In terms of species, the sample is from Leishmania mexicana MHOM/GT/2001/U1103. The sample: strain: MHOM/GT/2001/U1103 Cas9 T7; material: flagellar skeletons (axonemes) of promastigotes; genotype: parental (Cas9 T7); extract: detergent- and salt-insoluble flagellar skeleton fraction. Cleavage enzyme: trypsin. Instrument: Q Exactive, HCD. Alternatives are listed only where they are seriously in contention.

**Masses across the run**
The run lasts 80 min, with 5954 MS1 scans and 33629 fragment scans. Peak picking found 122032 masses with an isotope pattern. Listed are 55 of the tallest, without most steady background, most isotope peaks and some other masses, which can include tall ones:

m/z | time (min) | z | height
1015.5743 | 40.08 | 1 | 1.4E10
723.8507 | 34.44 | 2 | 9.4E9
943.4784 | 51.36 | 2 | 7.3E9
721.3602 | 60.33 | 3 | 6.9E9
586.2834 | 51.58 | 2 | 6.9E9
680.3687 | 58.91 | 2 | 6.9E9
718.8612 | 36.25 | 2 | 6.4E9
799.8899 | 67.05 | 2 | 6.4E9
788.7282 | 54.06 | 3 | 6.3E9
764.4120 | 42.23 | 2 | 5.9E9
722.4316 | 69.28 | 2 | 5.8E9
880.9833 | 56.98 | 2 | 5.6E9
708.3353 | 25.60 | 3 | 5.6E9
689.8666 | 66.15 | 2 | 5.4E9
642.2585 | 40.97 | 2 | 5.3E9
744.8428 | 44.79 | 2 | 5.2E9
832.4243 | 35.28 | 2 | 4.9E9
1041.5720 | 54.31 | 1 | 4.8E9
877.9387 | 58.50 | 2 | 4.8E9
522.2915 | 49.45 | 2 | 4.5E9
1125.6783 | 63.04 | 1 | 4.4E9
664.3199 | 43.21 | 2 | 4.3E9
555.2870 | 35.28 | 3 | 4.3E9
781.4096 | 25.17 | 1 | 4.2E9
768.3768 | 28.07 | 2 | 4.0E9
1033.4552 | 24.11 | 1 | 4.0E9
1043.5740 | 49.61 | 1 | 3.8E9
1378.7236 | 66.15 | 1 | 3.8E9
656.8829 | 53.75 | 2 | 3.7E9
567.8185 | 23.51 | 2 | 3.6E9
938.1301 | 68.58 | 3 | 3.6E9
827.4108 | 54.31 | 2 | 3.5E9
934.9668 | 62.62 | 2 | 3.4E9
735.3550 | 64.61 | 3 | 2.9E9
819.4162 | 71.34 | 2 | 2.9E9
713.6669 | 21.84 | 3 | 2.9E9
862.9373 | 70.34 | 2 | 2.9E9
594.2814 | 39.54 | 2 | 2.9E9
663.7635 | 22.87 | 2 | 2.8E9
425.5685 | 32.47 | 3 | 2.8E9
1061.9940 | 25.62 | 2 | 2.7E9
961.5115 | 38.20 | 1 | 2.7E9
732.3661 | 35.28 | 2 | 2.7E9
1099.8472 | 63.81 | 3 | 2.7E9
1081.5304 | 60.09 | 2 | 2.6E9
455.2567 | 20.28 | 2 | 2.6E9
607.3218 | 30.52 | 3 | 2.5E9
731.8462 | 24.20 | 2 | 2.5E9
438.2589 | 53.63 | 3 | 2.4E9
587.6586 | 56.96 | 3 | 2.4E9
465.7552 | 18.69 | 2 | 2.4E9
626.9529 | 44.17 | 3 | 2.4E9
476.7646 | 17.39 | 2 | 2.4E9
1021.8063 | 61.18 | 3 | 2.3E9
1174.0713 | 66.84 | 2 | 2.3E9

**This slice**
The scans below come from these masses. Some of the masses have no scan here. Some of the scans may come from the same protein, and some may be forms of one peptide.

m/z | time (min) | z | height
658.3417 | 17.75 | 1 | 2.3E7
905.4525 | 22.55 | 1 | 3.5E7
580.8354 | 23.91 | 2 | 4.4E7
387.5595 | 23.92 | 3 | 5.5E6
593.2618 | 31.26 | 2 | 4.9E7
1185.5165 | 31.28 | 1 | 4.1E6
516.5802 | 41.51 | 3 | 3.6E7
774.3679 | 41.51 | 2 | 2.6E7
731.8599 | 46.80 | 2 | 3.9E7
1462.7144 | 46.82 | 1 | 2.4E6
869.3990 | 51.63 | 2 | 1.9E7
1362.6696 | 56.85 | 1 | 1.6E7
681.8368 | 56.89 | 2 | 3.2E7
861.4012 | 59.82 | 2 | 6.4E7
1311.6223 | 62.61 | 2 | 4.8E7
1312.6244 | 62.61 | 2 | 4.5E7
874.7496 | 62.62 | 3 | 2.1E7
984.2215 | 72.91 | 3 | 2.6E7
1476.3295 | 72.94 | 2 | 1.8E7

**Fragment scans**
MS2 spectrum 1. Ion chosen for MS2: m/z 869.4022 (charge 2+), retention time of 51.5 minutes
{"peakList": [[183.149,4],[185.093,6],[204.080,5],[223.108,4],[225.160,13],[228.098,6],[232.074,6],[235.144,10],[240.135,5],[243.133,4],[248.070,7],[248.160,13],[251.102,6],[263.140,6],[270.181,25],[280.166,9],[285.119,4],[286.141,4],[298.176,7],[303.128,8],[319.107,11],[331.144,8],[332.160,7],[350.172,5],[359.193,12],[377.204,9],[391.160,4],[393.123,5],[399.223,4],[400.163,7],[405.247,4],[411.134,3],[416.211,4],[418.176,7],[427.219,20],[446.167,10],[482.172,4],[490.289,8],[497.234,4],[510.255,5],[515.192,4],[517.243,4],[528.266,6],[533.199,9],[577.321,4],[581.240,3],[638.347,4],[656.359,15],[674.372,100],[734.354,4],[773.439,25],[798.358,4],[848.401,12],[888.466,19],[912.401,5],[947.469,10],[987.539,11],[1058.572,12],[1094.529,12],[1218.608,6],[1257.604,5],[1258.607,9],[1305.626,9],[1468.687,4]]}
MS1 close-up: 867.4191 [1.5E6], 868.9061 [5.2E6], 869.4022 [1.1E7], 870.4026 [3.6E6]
First choice: TSNLYFVNGGNFM[+15.9949]TR isolated at M+1 - 35%; else TSNLYFVN[+0.9840]GGNFM[+15.9949]TR - 10%
Deamidation and a 13C precursor both add about 1 Da.
From: Cilia- and flagella-associated protein 52 (LMXM_28_1110, E9AZS9), if the peptide is right
Fragment annotation for the first candidate: 798.358 [y7]; 912.401 [y8]; 303.128 [b3]; 416.211 [b4]; 734.354 [y7-CH4SO]; 848.401 [y8-CH4SO]; 947.469 [y9-CH4SO]; 497.234 [y9-H2O++]; 1257.604 [y11-CH4SO]; 285.119 [b3-H2O]; 1258.607 [y11-CH4SO iso1]

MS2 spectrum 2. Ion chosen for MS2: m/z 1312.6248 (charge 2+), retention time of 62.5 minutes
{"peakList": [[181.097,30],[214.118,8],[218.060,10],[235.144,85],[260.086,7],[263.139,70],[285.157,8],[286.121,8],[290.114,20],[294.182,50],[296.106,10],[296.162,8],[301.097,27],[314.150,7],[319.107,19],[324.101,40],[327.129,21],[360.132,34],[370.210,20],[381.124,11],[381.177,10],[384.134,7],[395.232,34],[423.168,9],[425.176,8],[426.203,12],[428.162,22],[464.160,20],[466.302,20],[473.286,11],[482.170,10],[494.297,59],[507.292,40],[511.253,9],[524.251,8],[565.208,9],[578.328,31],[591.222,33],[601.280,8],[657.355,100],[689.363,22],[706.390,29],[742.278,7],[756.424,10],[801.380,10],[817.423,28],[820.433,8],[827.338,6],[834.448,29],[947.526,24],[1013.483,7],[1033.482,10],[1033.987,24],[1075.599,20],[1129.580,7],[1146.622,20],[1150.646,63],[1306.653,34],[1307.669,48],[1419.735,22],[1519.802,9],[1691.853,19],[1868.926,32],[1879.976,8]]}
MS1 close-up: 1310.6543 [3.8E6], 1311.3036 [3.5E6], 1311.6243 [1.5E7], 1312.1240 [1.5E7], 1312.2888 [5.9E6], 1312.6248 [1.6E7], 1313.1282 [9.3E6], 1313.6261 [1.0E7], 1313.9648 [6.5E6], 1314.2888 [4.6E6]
First choice: YVYC[+57.0215]GTTSGDVIC[+57.0215]AQLQQANVFK isolated at M+2 - 99%
From: Cilia- and flagella-associated protein 52 (LMXM_28_1110, E9AZS9)
Fragment annotation: 294.182 [y2]; 507.292 [y4]; 578.328 [y5]; 706.390 [y6]; 834.448 [y7]; 947.526 [y8]; 1075.599 [y9]; 1146.622 [y10]; 1306.653 [y11]; 1419.735 [y12]; 817.423 [y14++]; 263.139 [b2]; 426.203 [b3]; 689.363 [y6-NH3]; 827.338 [b7-H2O]; 235.144 [a2]; 260.086 [internal-SGD]; 285.157 [internal-ANV]; 301.097 [internal-C[+57.0215]GT-H2O]; 319.107 [internal-C[+57.0215]GT]; 360.132 [internal-C[+57.0215]AQ]; 370.210 [internal-QLQ]; 381.124 [internal-YC[+57.0215]G]; 423.168 [internal-VYC[+57.0215]]; 482.170 [internal-YC[+57.0215]GT]

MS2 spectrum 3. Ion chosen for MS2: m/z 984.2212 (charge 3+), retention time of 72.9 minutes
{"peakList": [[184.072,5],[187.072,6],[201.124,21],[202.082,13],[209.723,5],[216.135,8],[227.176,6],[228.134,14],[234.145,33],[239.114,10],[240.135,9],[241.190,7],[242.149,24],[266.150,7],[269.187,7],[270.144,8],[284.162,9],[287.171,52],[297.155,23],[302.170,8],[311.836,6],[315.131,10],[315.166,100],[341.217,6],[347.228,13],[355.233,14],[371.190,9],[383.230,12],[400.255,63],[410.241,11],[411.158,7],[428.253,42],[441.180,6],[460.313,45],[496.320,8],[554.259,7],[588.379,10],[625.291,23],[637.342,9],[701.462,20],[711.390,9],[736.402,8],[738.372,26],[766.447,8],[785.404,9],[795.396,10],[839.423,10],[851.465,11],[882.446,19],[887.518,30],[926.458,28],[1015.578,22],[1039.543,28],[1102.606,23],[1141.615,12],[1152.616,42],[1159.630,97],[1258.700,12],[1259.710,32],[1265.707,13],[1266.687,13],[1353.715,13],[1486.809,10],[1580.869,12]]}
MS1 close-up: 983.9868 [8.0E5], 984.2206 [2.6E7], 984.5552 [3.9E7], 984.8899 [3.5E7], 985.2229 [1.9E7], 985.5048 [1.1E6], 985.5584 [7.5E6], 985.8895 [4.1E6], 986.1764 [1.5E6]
First choice: LSGGILSTILTHTGDLLVGSGAGELQLLSK - 90%
From: Cilia- and flagella-associated protein 52 (LMXM_28_1110, E9AZS9)
Fragment annotation: 234.145 [y2]; 347.228 [y3]; 460.313 [y4]; 701.462 [y6]; 887.518 [y8]; 1015.578 [y10]; 1102.606 [y11]; 1159.630 [y12]; 1258.700 [y13]; 201.124 [b2]; 315.166 [b4]; 428.253 [b5]; 216.135 [y2-H2O]; 1141.615 [y12-H2O]; 240.135 [b3-H2O]; 297.155 [b4-H2O]; 410.241 [b5-H2O]; 287.171 [a4]; 400.255 [a5]; 184.072 [internal-SGG-H2O]; 187.072 [internal-GE]; 202.082 [internal-SGG]; 227.176 [internal-IL]; 228.134 [internal-GGI]; 239.114 [internal-TH]; 242.149 [internal-LQ]; 284.162 [internal-LST-H2O]; 302.170 [internal-LST]; 315.131 [internal-GAGE]; 341.217 [internal-GGIL]; 355.233 [internal-LQL]; 371.190 [internal-ELQ]

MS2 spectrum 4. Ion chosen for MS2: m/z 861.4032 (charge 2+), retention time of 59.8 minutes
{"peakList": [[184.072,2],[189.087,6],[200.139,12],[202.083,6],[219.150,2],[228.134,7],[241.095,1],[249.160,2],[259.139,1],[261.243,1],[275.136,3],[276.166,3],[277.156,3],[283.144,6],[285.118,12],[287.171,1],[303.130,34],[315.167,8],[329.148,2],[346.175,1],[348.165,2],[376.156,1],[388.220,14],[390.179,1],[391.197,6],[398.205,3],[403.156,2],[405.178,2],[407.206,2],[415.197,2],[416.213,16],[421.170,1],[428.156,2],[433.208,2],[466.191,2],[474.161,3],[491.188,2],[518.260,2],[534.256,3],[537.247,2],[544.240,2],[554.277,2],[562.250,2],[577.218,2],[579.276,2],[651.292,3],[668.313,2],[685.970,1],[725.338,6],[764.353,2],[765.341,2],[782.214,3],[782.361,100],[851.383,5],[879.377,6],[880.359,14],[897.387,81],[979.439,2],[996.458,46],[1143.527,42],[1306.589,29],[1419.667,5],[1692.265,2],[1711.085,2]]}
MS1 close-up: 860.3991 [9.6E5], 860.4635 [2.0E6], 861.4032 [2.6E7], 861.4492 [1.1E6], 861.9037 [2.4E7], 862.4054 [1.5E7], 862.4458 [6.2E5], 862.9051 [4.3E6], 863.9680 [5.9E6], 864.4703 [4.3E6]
First choice: TSNLYFVN[+0.9840]GGNFMTR - 99%
From: Cilia- and flagella-associated protein 52 (LMXM_28_1110, E9AZS9)
Fragment annotation: 276.166 [y2]; 407.206 [y3]; 554.277 [y4]; 668.313 [y5]; 725.338 [y6]; 782.361 [y7]; 897.387 [y8]; 996.458 [y9]; 1143.527 [y10]; 1306.589 [y11]; 1419.667 [y12]; 189.087 [b2]; 303.130 [b3]; 416.213 [b4]; 579.276 [b5]; 259.139 [y2-NH3]; 390.179 [y3-NH3]; 537.247 [y4-NH3]; 651.292 [y5-NH3]; 764.353 [y7-H2O]; 765.341 [y7-NH3]; 879.377 [y8-H2O]; 880.359 [y8-NH3]; 285.118 [b3-H2O]; 398.205 [b4-H2O]; 562.250 [b5-NH3]; 979.439 [b9-H2O]; 275.136 [a3]; 388.220 [a4]; 184.072 [internal-SN-H2O]; 200.139 [internal-NL-CO]; 202.083 [internal-SN]; 228.134 [internal-NL]; 249.160 [internal-LY-CO]; 277.156 [internal-LY]; 315.167 [internal-SNL]; 329.148 [internal-VN[+0.9840]GG]; 391.197 [internal-NLY]

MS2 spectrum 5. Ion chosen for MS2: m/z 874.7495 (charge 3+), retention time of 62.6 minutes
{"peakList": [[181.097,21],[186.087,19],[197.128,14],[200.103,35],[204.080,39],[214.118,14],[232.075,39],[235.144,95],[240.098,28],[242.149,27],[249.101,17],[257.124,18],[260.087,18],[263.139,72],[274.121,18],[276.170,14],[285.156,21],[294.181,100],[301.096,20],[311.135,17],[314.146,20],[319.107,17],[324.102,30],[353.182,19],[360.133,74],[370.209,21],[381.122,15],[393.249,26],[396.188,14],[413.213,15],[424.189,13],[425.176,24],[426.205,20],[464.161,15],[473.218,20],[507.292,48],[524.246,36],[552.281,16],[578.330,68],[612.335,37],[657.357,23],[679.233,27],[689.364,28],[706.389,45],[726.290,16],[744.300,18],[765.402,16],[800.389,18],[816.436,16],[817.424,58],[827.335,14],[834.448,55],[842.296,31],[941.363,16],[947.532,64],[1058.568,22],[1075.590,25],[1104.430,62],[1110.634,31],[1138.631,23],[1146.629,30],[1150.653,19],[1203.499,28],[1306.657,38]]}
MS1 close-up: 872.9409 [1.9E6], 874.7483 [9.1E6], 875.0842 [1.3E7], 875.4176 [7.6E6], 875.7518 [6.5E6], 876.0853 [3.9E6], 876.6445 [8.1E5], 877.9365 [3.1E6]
First choice: YVYC[+57.0215]GTTSGDVIC[+57.0215]AQLQQANVFK - 99%
From: Cilia- and flagella-associated protein 52 (LMXM_28_1110, E9AZS9)
Fragment annotation: 294.181 [y2]; 393.249 [y3]; 197.128 [y3++]; 507.292 [y4]; 578.330 [y5]; 706.389 [y6]; 834.448 [y7]; 947.532 [y8]; 1075.590 [y9]; 1146.629 [y10]; 1306.657 [y11]; 817.424 [y14++]; 263.139 [b2]; 426.205 [b3]; 744.300 [b6]; 1104.430 [b10]; 1203.499 [b11]; 276.170 [y2-H2O]; 689.364 [y6-NH3]; 1058.568 [y9-NH3]; 726.290 [b6-H2O]; 827.335 [b7-H2O]; 235.144 [a2]; 186.087 [internal-AN]; 200.103 [internal-AQ]; 204.080 [internal-C[+57.0215]A-CO]; 214.118 [internal-NV]; 232.075 [internal-C[+57.0215]A]; 242.149 [internal-QL]; 257.124 [internal-QQ]; 260.087 [internal-SGD]; 274.121 [internal-IC[+57.0215]]; 285.156 [internal-ANV]; 301.096 [internal-C[+57.0215]GT-H2O]; 314.146 [internal-QAN]; 319.107 [internal-C[+57.0215]GT]; 324.102 [internal-YC[+57.0215]]; 360.133 [internal-C[+57.0215]AQ]; 370.209 [internal-QLQ]; 381.122 [internal-YC[+57.0215]G]; 413.213 [internal-QANV]; 473.218 [internal-IC[+57.0215]AQ]

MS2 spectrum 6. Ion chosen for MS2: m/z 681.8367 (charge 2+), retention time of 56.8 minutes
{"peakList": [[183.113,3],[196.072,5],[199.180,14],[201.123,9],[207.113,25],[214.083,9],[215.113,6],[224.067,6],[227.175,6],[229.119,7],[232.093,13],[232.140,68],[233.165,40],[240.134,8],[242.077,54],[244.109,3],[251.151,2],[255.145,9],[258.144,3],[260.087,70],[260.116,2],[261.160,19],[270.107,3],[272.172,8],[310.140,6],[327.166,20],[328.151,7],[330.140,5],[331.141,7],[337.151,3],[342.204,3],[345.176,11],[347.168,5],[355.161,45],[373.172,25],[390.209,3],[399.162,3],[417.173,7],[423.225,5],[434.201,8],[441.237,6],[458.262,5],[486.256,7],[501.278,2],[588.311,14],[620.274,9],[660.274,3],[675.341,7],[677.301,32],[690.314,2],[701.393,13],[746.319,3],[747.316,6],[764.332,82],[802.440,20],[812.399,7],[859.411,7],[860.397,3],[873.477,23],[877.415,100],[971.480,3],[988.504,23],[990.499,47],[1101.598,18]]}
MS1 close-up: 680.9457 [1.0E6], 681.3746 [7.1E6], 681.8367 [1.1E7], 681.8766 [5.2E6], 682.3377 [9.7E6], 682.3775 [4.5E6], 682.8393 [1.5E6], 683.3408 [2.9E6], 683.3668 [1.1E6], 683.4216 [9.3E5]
First choice: DGSLIISGWSDGR - 99%
From: Cilia- and flagella-associated protein 52 (LMXM_28_1110, E9AZS9)
Fragment annotation: 232.140 [y2]; 347.168 [y3]; 434.201 [y4]; 620.274 [y5]; 677.301 [y6]; 764.332 [y7]; 877.415 [y8]; 990.499 [y9]; 260.087 [b3]; 373.172 [b4]; 486.256 [b5]; 215.113 [y2-NH3]; 330.140 [y3-NH3]; 417.173 [y4-NH3]; 660.274 [y6-NH3]; 746.319 [y7-H2O]; 859.411 [y8-H2O]; 860.397 [y8-NH3]; 242.077 [b3-H2O]; 355.161 [b4-H2O]; 232.093 [a3]; 345.176 [a4]; 458.262 [a5]; 183.113 [internal-SL-H2O]; 199.180 [internal-LI-CO]; 201.123 [internal-SL]; 227.175 [internal-LI]; 240.134 [internal-GSL-H2O]; 244.109 [internal-GW]; 258.144 [internal-GSL]; 331.141 [internal-SGW]

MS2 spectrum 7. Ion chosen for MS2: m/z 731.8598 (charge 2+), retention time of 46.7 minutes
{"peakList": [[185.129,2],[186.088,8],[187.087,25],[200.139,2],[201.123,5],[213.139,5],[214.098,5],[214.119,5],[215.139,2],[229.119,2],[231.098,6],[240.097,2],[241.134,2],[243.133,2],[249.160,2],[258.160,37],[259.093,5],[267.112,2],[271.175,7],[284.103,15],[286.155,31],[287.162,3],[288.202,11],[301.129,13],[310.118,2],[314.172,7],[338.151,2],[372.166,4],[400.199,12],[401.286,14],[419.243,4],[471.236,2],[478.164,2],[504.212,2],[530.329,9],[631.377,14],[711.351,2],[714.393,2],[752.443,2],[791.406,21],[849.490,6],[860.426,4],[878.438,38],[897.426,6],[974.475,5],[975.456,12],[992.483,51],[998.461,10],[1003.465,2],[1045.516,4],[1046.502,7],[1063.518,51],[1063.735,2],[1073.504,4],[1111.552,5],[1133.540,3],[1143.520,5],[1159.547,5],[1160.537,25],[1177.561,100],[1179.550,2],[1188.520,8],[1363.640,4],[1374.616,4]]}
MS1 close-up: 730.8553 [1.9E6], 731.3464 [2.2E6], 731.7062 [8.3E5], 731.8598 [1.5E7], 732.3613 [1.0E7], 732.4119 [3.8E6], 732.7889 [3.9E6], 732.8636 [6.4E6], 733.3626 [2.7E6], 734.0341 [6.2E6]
First choice: VWNANSC[+57.0215]TELLR - 99%
From: Cilia- and flagella-associated protein 52 (LMXM_28_1110, E9AZS9)
Fragment annotation: 288.202 [y2]; 401.286 [y3]; 530.329 [y4]; 631.377 [y5]; 791.406 [y6]; 878.438 [y7]; 992.483 [y8]; 1063.518 [y9]; 1177.561 [y10]; 1363.640 [y11]; 286.155 [b2]; 400.199 [b3]; 471.236 [b4]; 271.175 [y2-NH3]; 860.426 [y7-H2O]; 974.475 [y8-H2O]; 975.456 [y8-NH3]; 1045.516 [y9-H2O]; 1159.547 [y10-H2O]; 1160.537 [y10-NH3]; 258.160 [a2]; 186.088 [internal-NA]; 215.139 [internal-EL-CO]; 231.098 [internal-TE]; 243.133 [internal-EL]; 301.129 [internal-WN]; 372.166 [internal-WNA]; 504.212 [internal-C[+57.0215]TEL]

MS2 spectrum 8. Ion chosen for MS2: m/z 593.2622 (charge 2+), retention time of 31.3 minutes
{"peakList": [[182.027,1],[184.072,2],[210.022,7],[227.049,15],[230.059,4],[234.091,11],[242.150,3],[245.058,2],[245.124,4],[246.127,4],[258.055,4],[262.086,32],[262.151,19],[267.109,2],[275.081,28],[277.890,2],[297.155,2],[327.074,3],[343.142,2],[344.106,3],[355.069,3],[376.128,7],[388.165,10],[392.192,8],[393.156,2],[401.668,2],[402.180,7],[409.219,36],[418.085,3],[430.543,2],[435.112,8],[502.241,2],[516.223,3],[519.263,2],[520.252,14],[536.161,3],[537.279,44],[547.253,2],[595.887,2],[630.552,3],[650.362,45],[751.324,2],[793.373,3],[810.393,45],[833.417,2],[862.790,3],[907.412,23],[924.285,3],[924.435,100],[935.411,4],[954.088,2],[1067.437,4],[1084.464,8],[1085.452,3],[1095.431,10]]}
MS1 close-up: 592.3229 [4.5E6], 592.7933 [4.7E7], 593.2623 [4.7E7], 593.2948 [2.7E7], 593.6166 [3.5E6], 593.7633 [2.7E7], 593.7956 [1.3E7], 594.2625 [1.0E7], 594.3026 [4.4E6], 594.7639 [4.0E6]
First choice: TC[+57.0215]NC[+57.0215]LQFSR - 99%
From: Cilia- and flagella-associated protein 52 (LMXM_28_1110, E9AZS9)
Fragment annotation: 262.151 [y2]; 409.219 [y3]; 537.279 [y4]; 650.362 [y5]; 810.393 [y6]; 924.435 [y7]; 1084.464 [y8]; 262.086 [b2]; 376.128 [b3]; 536.161 [b4]; 245.124 [y2-NH3]; 392.192 [y3-NH3]; 519.263 [y4-H2O]; 520.252 [y4-NH3]; 793.373 [y6-NH3]; 907.412 [y7-NH3]; 1067.437 [y8-NH3]; 234.091 [a2]; 242.150 [internal-LQ]; 275.081 [internal-C[+57.0215]N]; 388.165 [internal-NC[+57.0215]L]; 402.180 [internal-C[+57.0215]LQ]; 435.112 [internal-C[+57.0215]NC[+57.0215]]; 516.223 [internal-NC[+57.0215]LQ]

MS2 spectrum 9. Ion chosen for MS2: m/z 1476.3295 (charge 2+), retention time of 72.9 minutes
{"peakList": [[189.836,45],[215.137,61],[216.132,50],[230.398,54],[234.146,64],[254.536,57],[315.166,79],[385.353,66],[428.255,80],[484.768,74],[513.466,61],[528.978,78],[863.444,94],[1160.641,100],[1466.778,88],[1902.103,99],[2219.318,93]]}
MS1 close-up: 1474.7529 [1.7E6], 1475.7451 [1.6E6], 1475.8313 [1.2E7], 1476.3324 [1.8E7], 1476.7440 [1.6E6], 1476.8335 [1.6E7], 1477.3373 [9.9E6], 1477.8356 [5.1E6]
First choice: LSGGILSTILTHTGDLLVGSGAGELQLLSK isolated at M+1 - 60%
From: Cilia- and flagella-associated protein 52 (LMXM_28_1110, E9AZS9), if the peptide is right
Fragment annotation: 234.146 [y2]; 315.166 [b4]; 428.255 [b5]; 1466.778 [b15]; 216.132 [y2-H2O]

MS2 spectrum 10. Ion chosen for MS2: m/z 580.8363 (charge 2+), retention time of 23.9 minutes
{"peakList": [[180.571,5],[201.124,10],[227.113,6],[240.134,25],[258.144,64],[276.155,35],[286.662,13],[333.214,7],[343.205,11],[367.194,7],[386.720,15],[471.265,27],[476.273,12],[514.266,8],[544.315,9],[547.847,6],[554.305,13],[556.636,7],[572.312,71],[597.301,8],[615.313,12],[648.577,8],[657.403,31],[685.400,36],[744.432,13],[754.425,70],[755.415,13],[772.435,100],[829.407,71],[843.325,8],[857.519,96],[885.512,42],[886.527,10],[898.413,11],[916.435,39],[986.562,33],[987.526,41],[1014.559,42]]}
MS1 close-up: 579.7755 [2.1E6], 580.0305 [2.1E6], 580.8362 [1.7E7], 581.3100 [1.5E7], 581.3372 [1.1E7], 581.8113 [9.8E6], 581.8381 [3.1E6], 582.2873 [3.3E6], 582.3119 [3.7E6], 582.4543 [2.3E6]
First choice: RSVQTISIEK - 99%
From: Cilia- and flagella-associated protein 52 (LMXM_28_1110, E9AZS9)
Fragment annotation: 276.155 [y2]; 476.273 [y4]; 343.205 [b3]; 471.265 [b4]; 572.312 [b5]; 286.662 [b5++]; 685.400 [b6]; 772.435 [b7]; 386.720 [b7++]; 885.512 [b8]; 1014.559 [b9]; 258.144 [y2-H2O]; 986.562 [y9-H2O]; 987.526 [y9-NH3]; 227.113 [b2-NH3]; 554.305 [b5-H2O]; 754.425 [b7-H2O]; 755.415 [b7-NH3]; 657.403 [a6]; 744.432 [a7]; 857.519 [a8]; 201.124 [internal-IS]
Probable co-eluting peptide: RDEITVDSVK, charge 2, m/z 581.31; its peaks: 333.214 [y3]; 514.266 [b4]; 615.313 [b5]; 829.407 [b7]; 916.435 [b8]

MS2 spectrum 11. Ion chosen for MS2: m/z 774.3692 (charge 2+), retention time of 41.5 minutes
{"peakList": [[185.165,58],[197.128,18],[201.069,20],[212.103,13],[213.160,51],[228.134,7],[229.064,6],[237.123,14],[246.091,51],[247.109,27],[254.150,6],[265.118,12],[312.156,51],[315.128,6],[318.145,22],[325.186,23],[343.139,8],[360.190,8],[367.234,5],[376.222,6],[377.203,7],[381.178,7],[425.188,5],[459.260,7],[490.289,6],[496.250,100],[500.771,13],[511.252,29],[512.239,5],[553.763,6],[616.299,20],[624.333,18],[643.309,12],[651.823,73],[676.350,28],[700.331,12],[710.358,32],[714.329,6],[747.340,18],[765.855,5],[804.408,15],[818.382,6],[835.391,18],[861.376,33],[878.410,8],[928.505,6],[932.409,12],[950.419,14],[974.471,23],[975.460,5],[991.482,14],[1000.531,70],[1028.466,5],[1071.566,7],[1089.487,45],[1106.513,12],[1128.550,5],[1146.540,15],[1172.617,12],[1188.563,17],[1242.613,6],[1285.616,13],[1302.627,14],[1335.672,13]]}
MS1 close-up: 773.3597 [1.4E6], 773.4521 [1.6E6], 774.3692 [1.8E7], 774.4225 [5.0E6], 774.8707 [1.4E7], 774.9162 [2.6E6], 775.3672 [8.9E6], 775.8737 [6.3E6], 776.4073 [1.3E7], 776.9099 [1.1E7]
First choice: MNPVDINMGNMRR - 90%
From: Cilia- and flagella-associated protein 52 (LMXM_28_1110, E9AZS9)
Fragment annotation: 878.410 [y7]; 991.482 [y8]; 496.250 [y8++]; 1106.513 [y9]; 553.763 [y9++]; 1302.627 [y11]; 651.823 [y11++]; 246.091 [b2]; 343.139 [b3]; 616.299 [y5-NH3]; 747.340 [y6-NH3]; 861.376 [y7-NH3]; 974.471 [y8-NH3]; 1089.487 [y9-NH3]; 1188.563 [y10-NH3]; 1285.616 [y11-NH3]; 643.309 [y11-NH3++]; 700.331 [y12-NH3++]; 229.064 [b2-NH3]; 425.188 [b4-NH3]; 765.855 [parent-NH3++]; 197.128 [internal-PV]; 212.103 [internal-NP]; 228.134 [internal-IN]; 312.156 [internal-PVD]
Probable co-eluting peptide: VIYTAPVQGEITEK, charge 2, m/z 774.42; its peaks: 213.160 [b2]; 376.222 [b3]; 377.203 [y3]; 490.289 [y4]; 676.350 [y6]; 804.408 [y7]; 1000.531 [y9]; 1071.566 [y10]; 1172.617 [y11]; 1335.672 [y12]

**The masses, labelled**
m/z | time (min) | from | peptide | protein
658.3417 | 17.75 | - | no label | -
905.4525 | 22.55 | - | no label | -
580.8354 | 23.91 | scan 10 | RSVQTISIEK | Cilia- and flagella-associated protein 52 (E9AZS9)
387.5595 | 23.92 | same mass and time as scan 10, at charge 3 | RSVQTISIEK | Cilia- and flagella-associated protein 52 (E9AZS9)
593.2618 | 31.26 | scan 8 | TC[+57.0215]NC[+57.0215]LQFSR | Cilia- and flagella-associated protein 52 (E9AZS9)
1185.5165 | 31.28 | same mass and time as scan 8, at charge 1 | TC[+57.0215]NC[+57.0215]LQFSR | Cilia- and flagella-associated protein 52 (E9AZS9)
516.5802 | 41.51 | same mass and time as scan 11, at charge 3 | MNPVDINMGNMRR | Cilia- and flagella-associated protein 52 (E9AZS9)
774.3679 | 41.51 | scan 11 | MNPVDINMGNMRR | Cilia- and flagella-associated protein 52 (E9AZS9)
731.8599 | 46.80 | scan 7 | VWNANSC[+57.0215]TELLR | Cilia- and flagella-associated protein 52 (E9AZS9)
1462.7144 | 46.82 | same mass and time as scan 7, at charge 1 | VWNANSC[+57.0215]TELLR | Cilia- and flagella-associated protein 52 (E9AZS9)
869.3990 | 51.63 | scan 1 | TSNLYFVNGGNFM[+15.9949]TR isolated at M+1 (only a guess) | Cilia- and flagella-associated protein 52 (E9AZS9), if the peptide is right
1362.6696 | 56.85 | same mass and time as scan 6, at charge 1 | DGSLIISGWSDGR | Cilia- and flagella-associated protein 52 (E9AZS9)
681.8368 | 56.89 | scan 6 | DGSLIISGWSDGR | Cilia- and flagella-associated protein 52 (E9AZS9)
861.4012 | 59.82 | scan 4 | TSNLYFVN[+0.9840]GGNFMTR | Cilia- and flagella-associated protein 52 (E9AZS9)
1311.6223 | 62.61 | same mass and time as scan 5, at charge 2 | YVYC[+57.0215]GTTSGDVIC[+57.0215]AQLQQANVFK | Cilia- and flagella-associated protein 52 (E9AZS9)
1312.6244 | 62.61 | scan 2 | YVYC[+57.0215]GTTSGDVIC[+57.0215]AQLQQANVFK isolated at M+2 | Cilia- and flagella-associated protein 52 (E9AZS9)
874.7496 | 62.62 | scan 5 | YVYC[+57.0215]GTTSGDVIC[+57.0215]AQLQQANVFK | Cilia- and flagella-associated protein 52 (E9AZS9)
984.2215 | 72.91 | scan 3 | LSGGILSTILTHTGDLLVGSGAGELQLLSK | Cilia- and flagella-associated protein 52 (E9AZS9)
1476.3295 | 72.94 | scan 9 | LSGGILSTILTHTGDLLVGSGAGELQLLSK isolated at M+1 (uncertain) | Cilia- and flagella-associated protein 52 (E9AZS9), if the peptide is right

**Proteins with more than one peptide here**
- Scans 2, 3, 4, 5, 6, 7, 8, 10 and 11: 8 peptides of Cilia- and flagella-associated protein 52 (LMXM_28_1110, E9AZS9). These scans cover residues 188-209, 213-235, 243-272, 303-317, 350-361 and 368-389 of its 629 residues. Scans 1 and 9 may belong here too.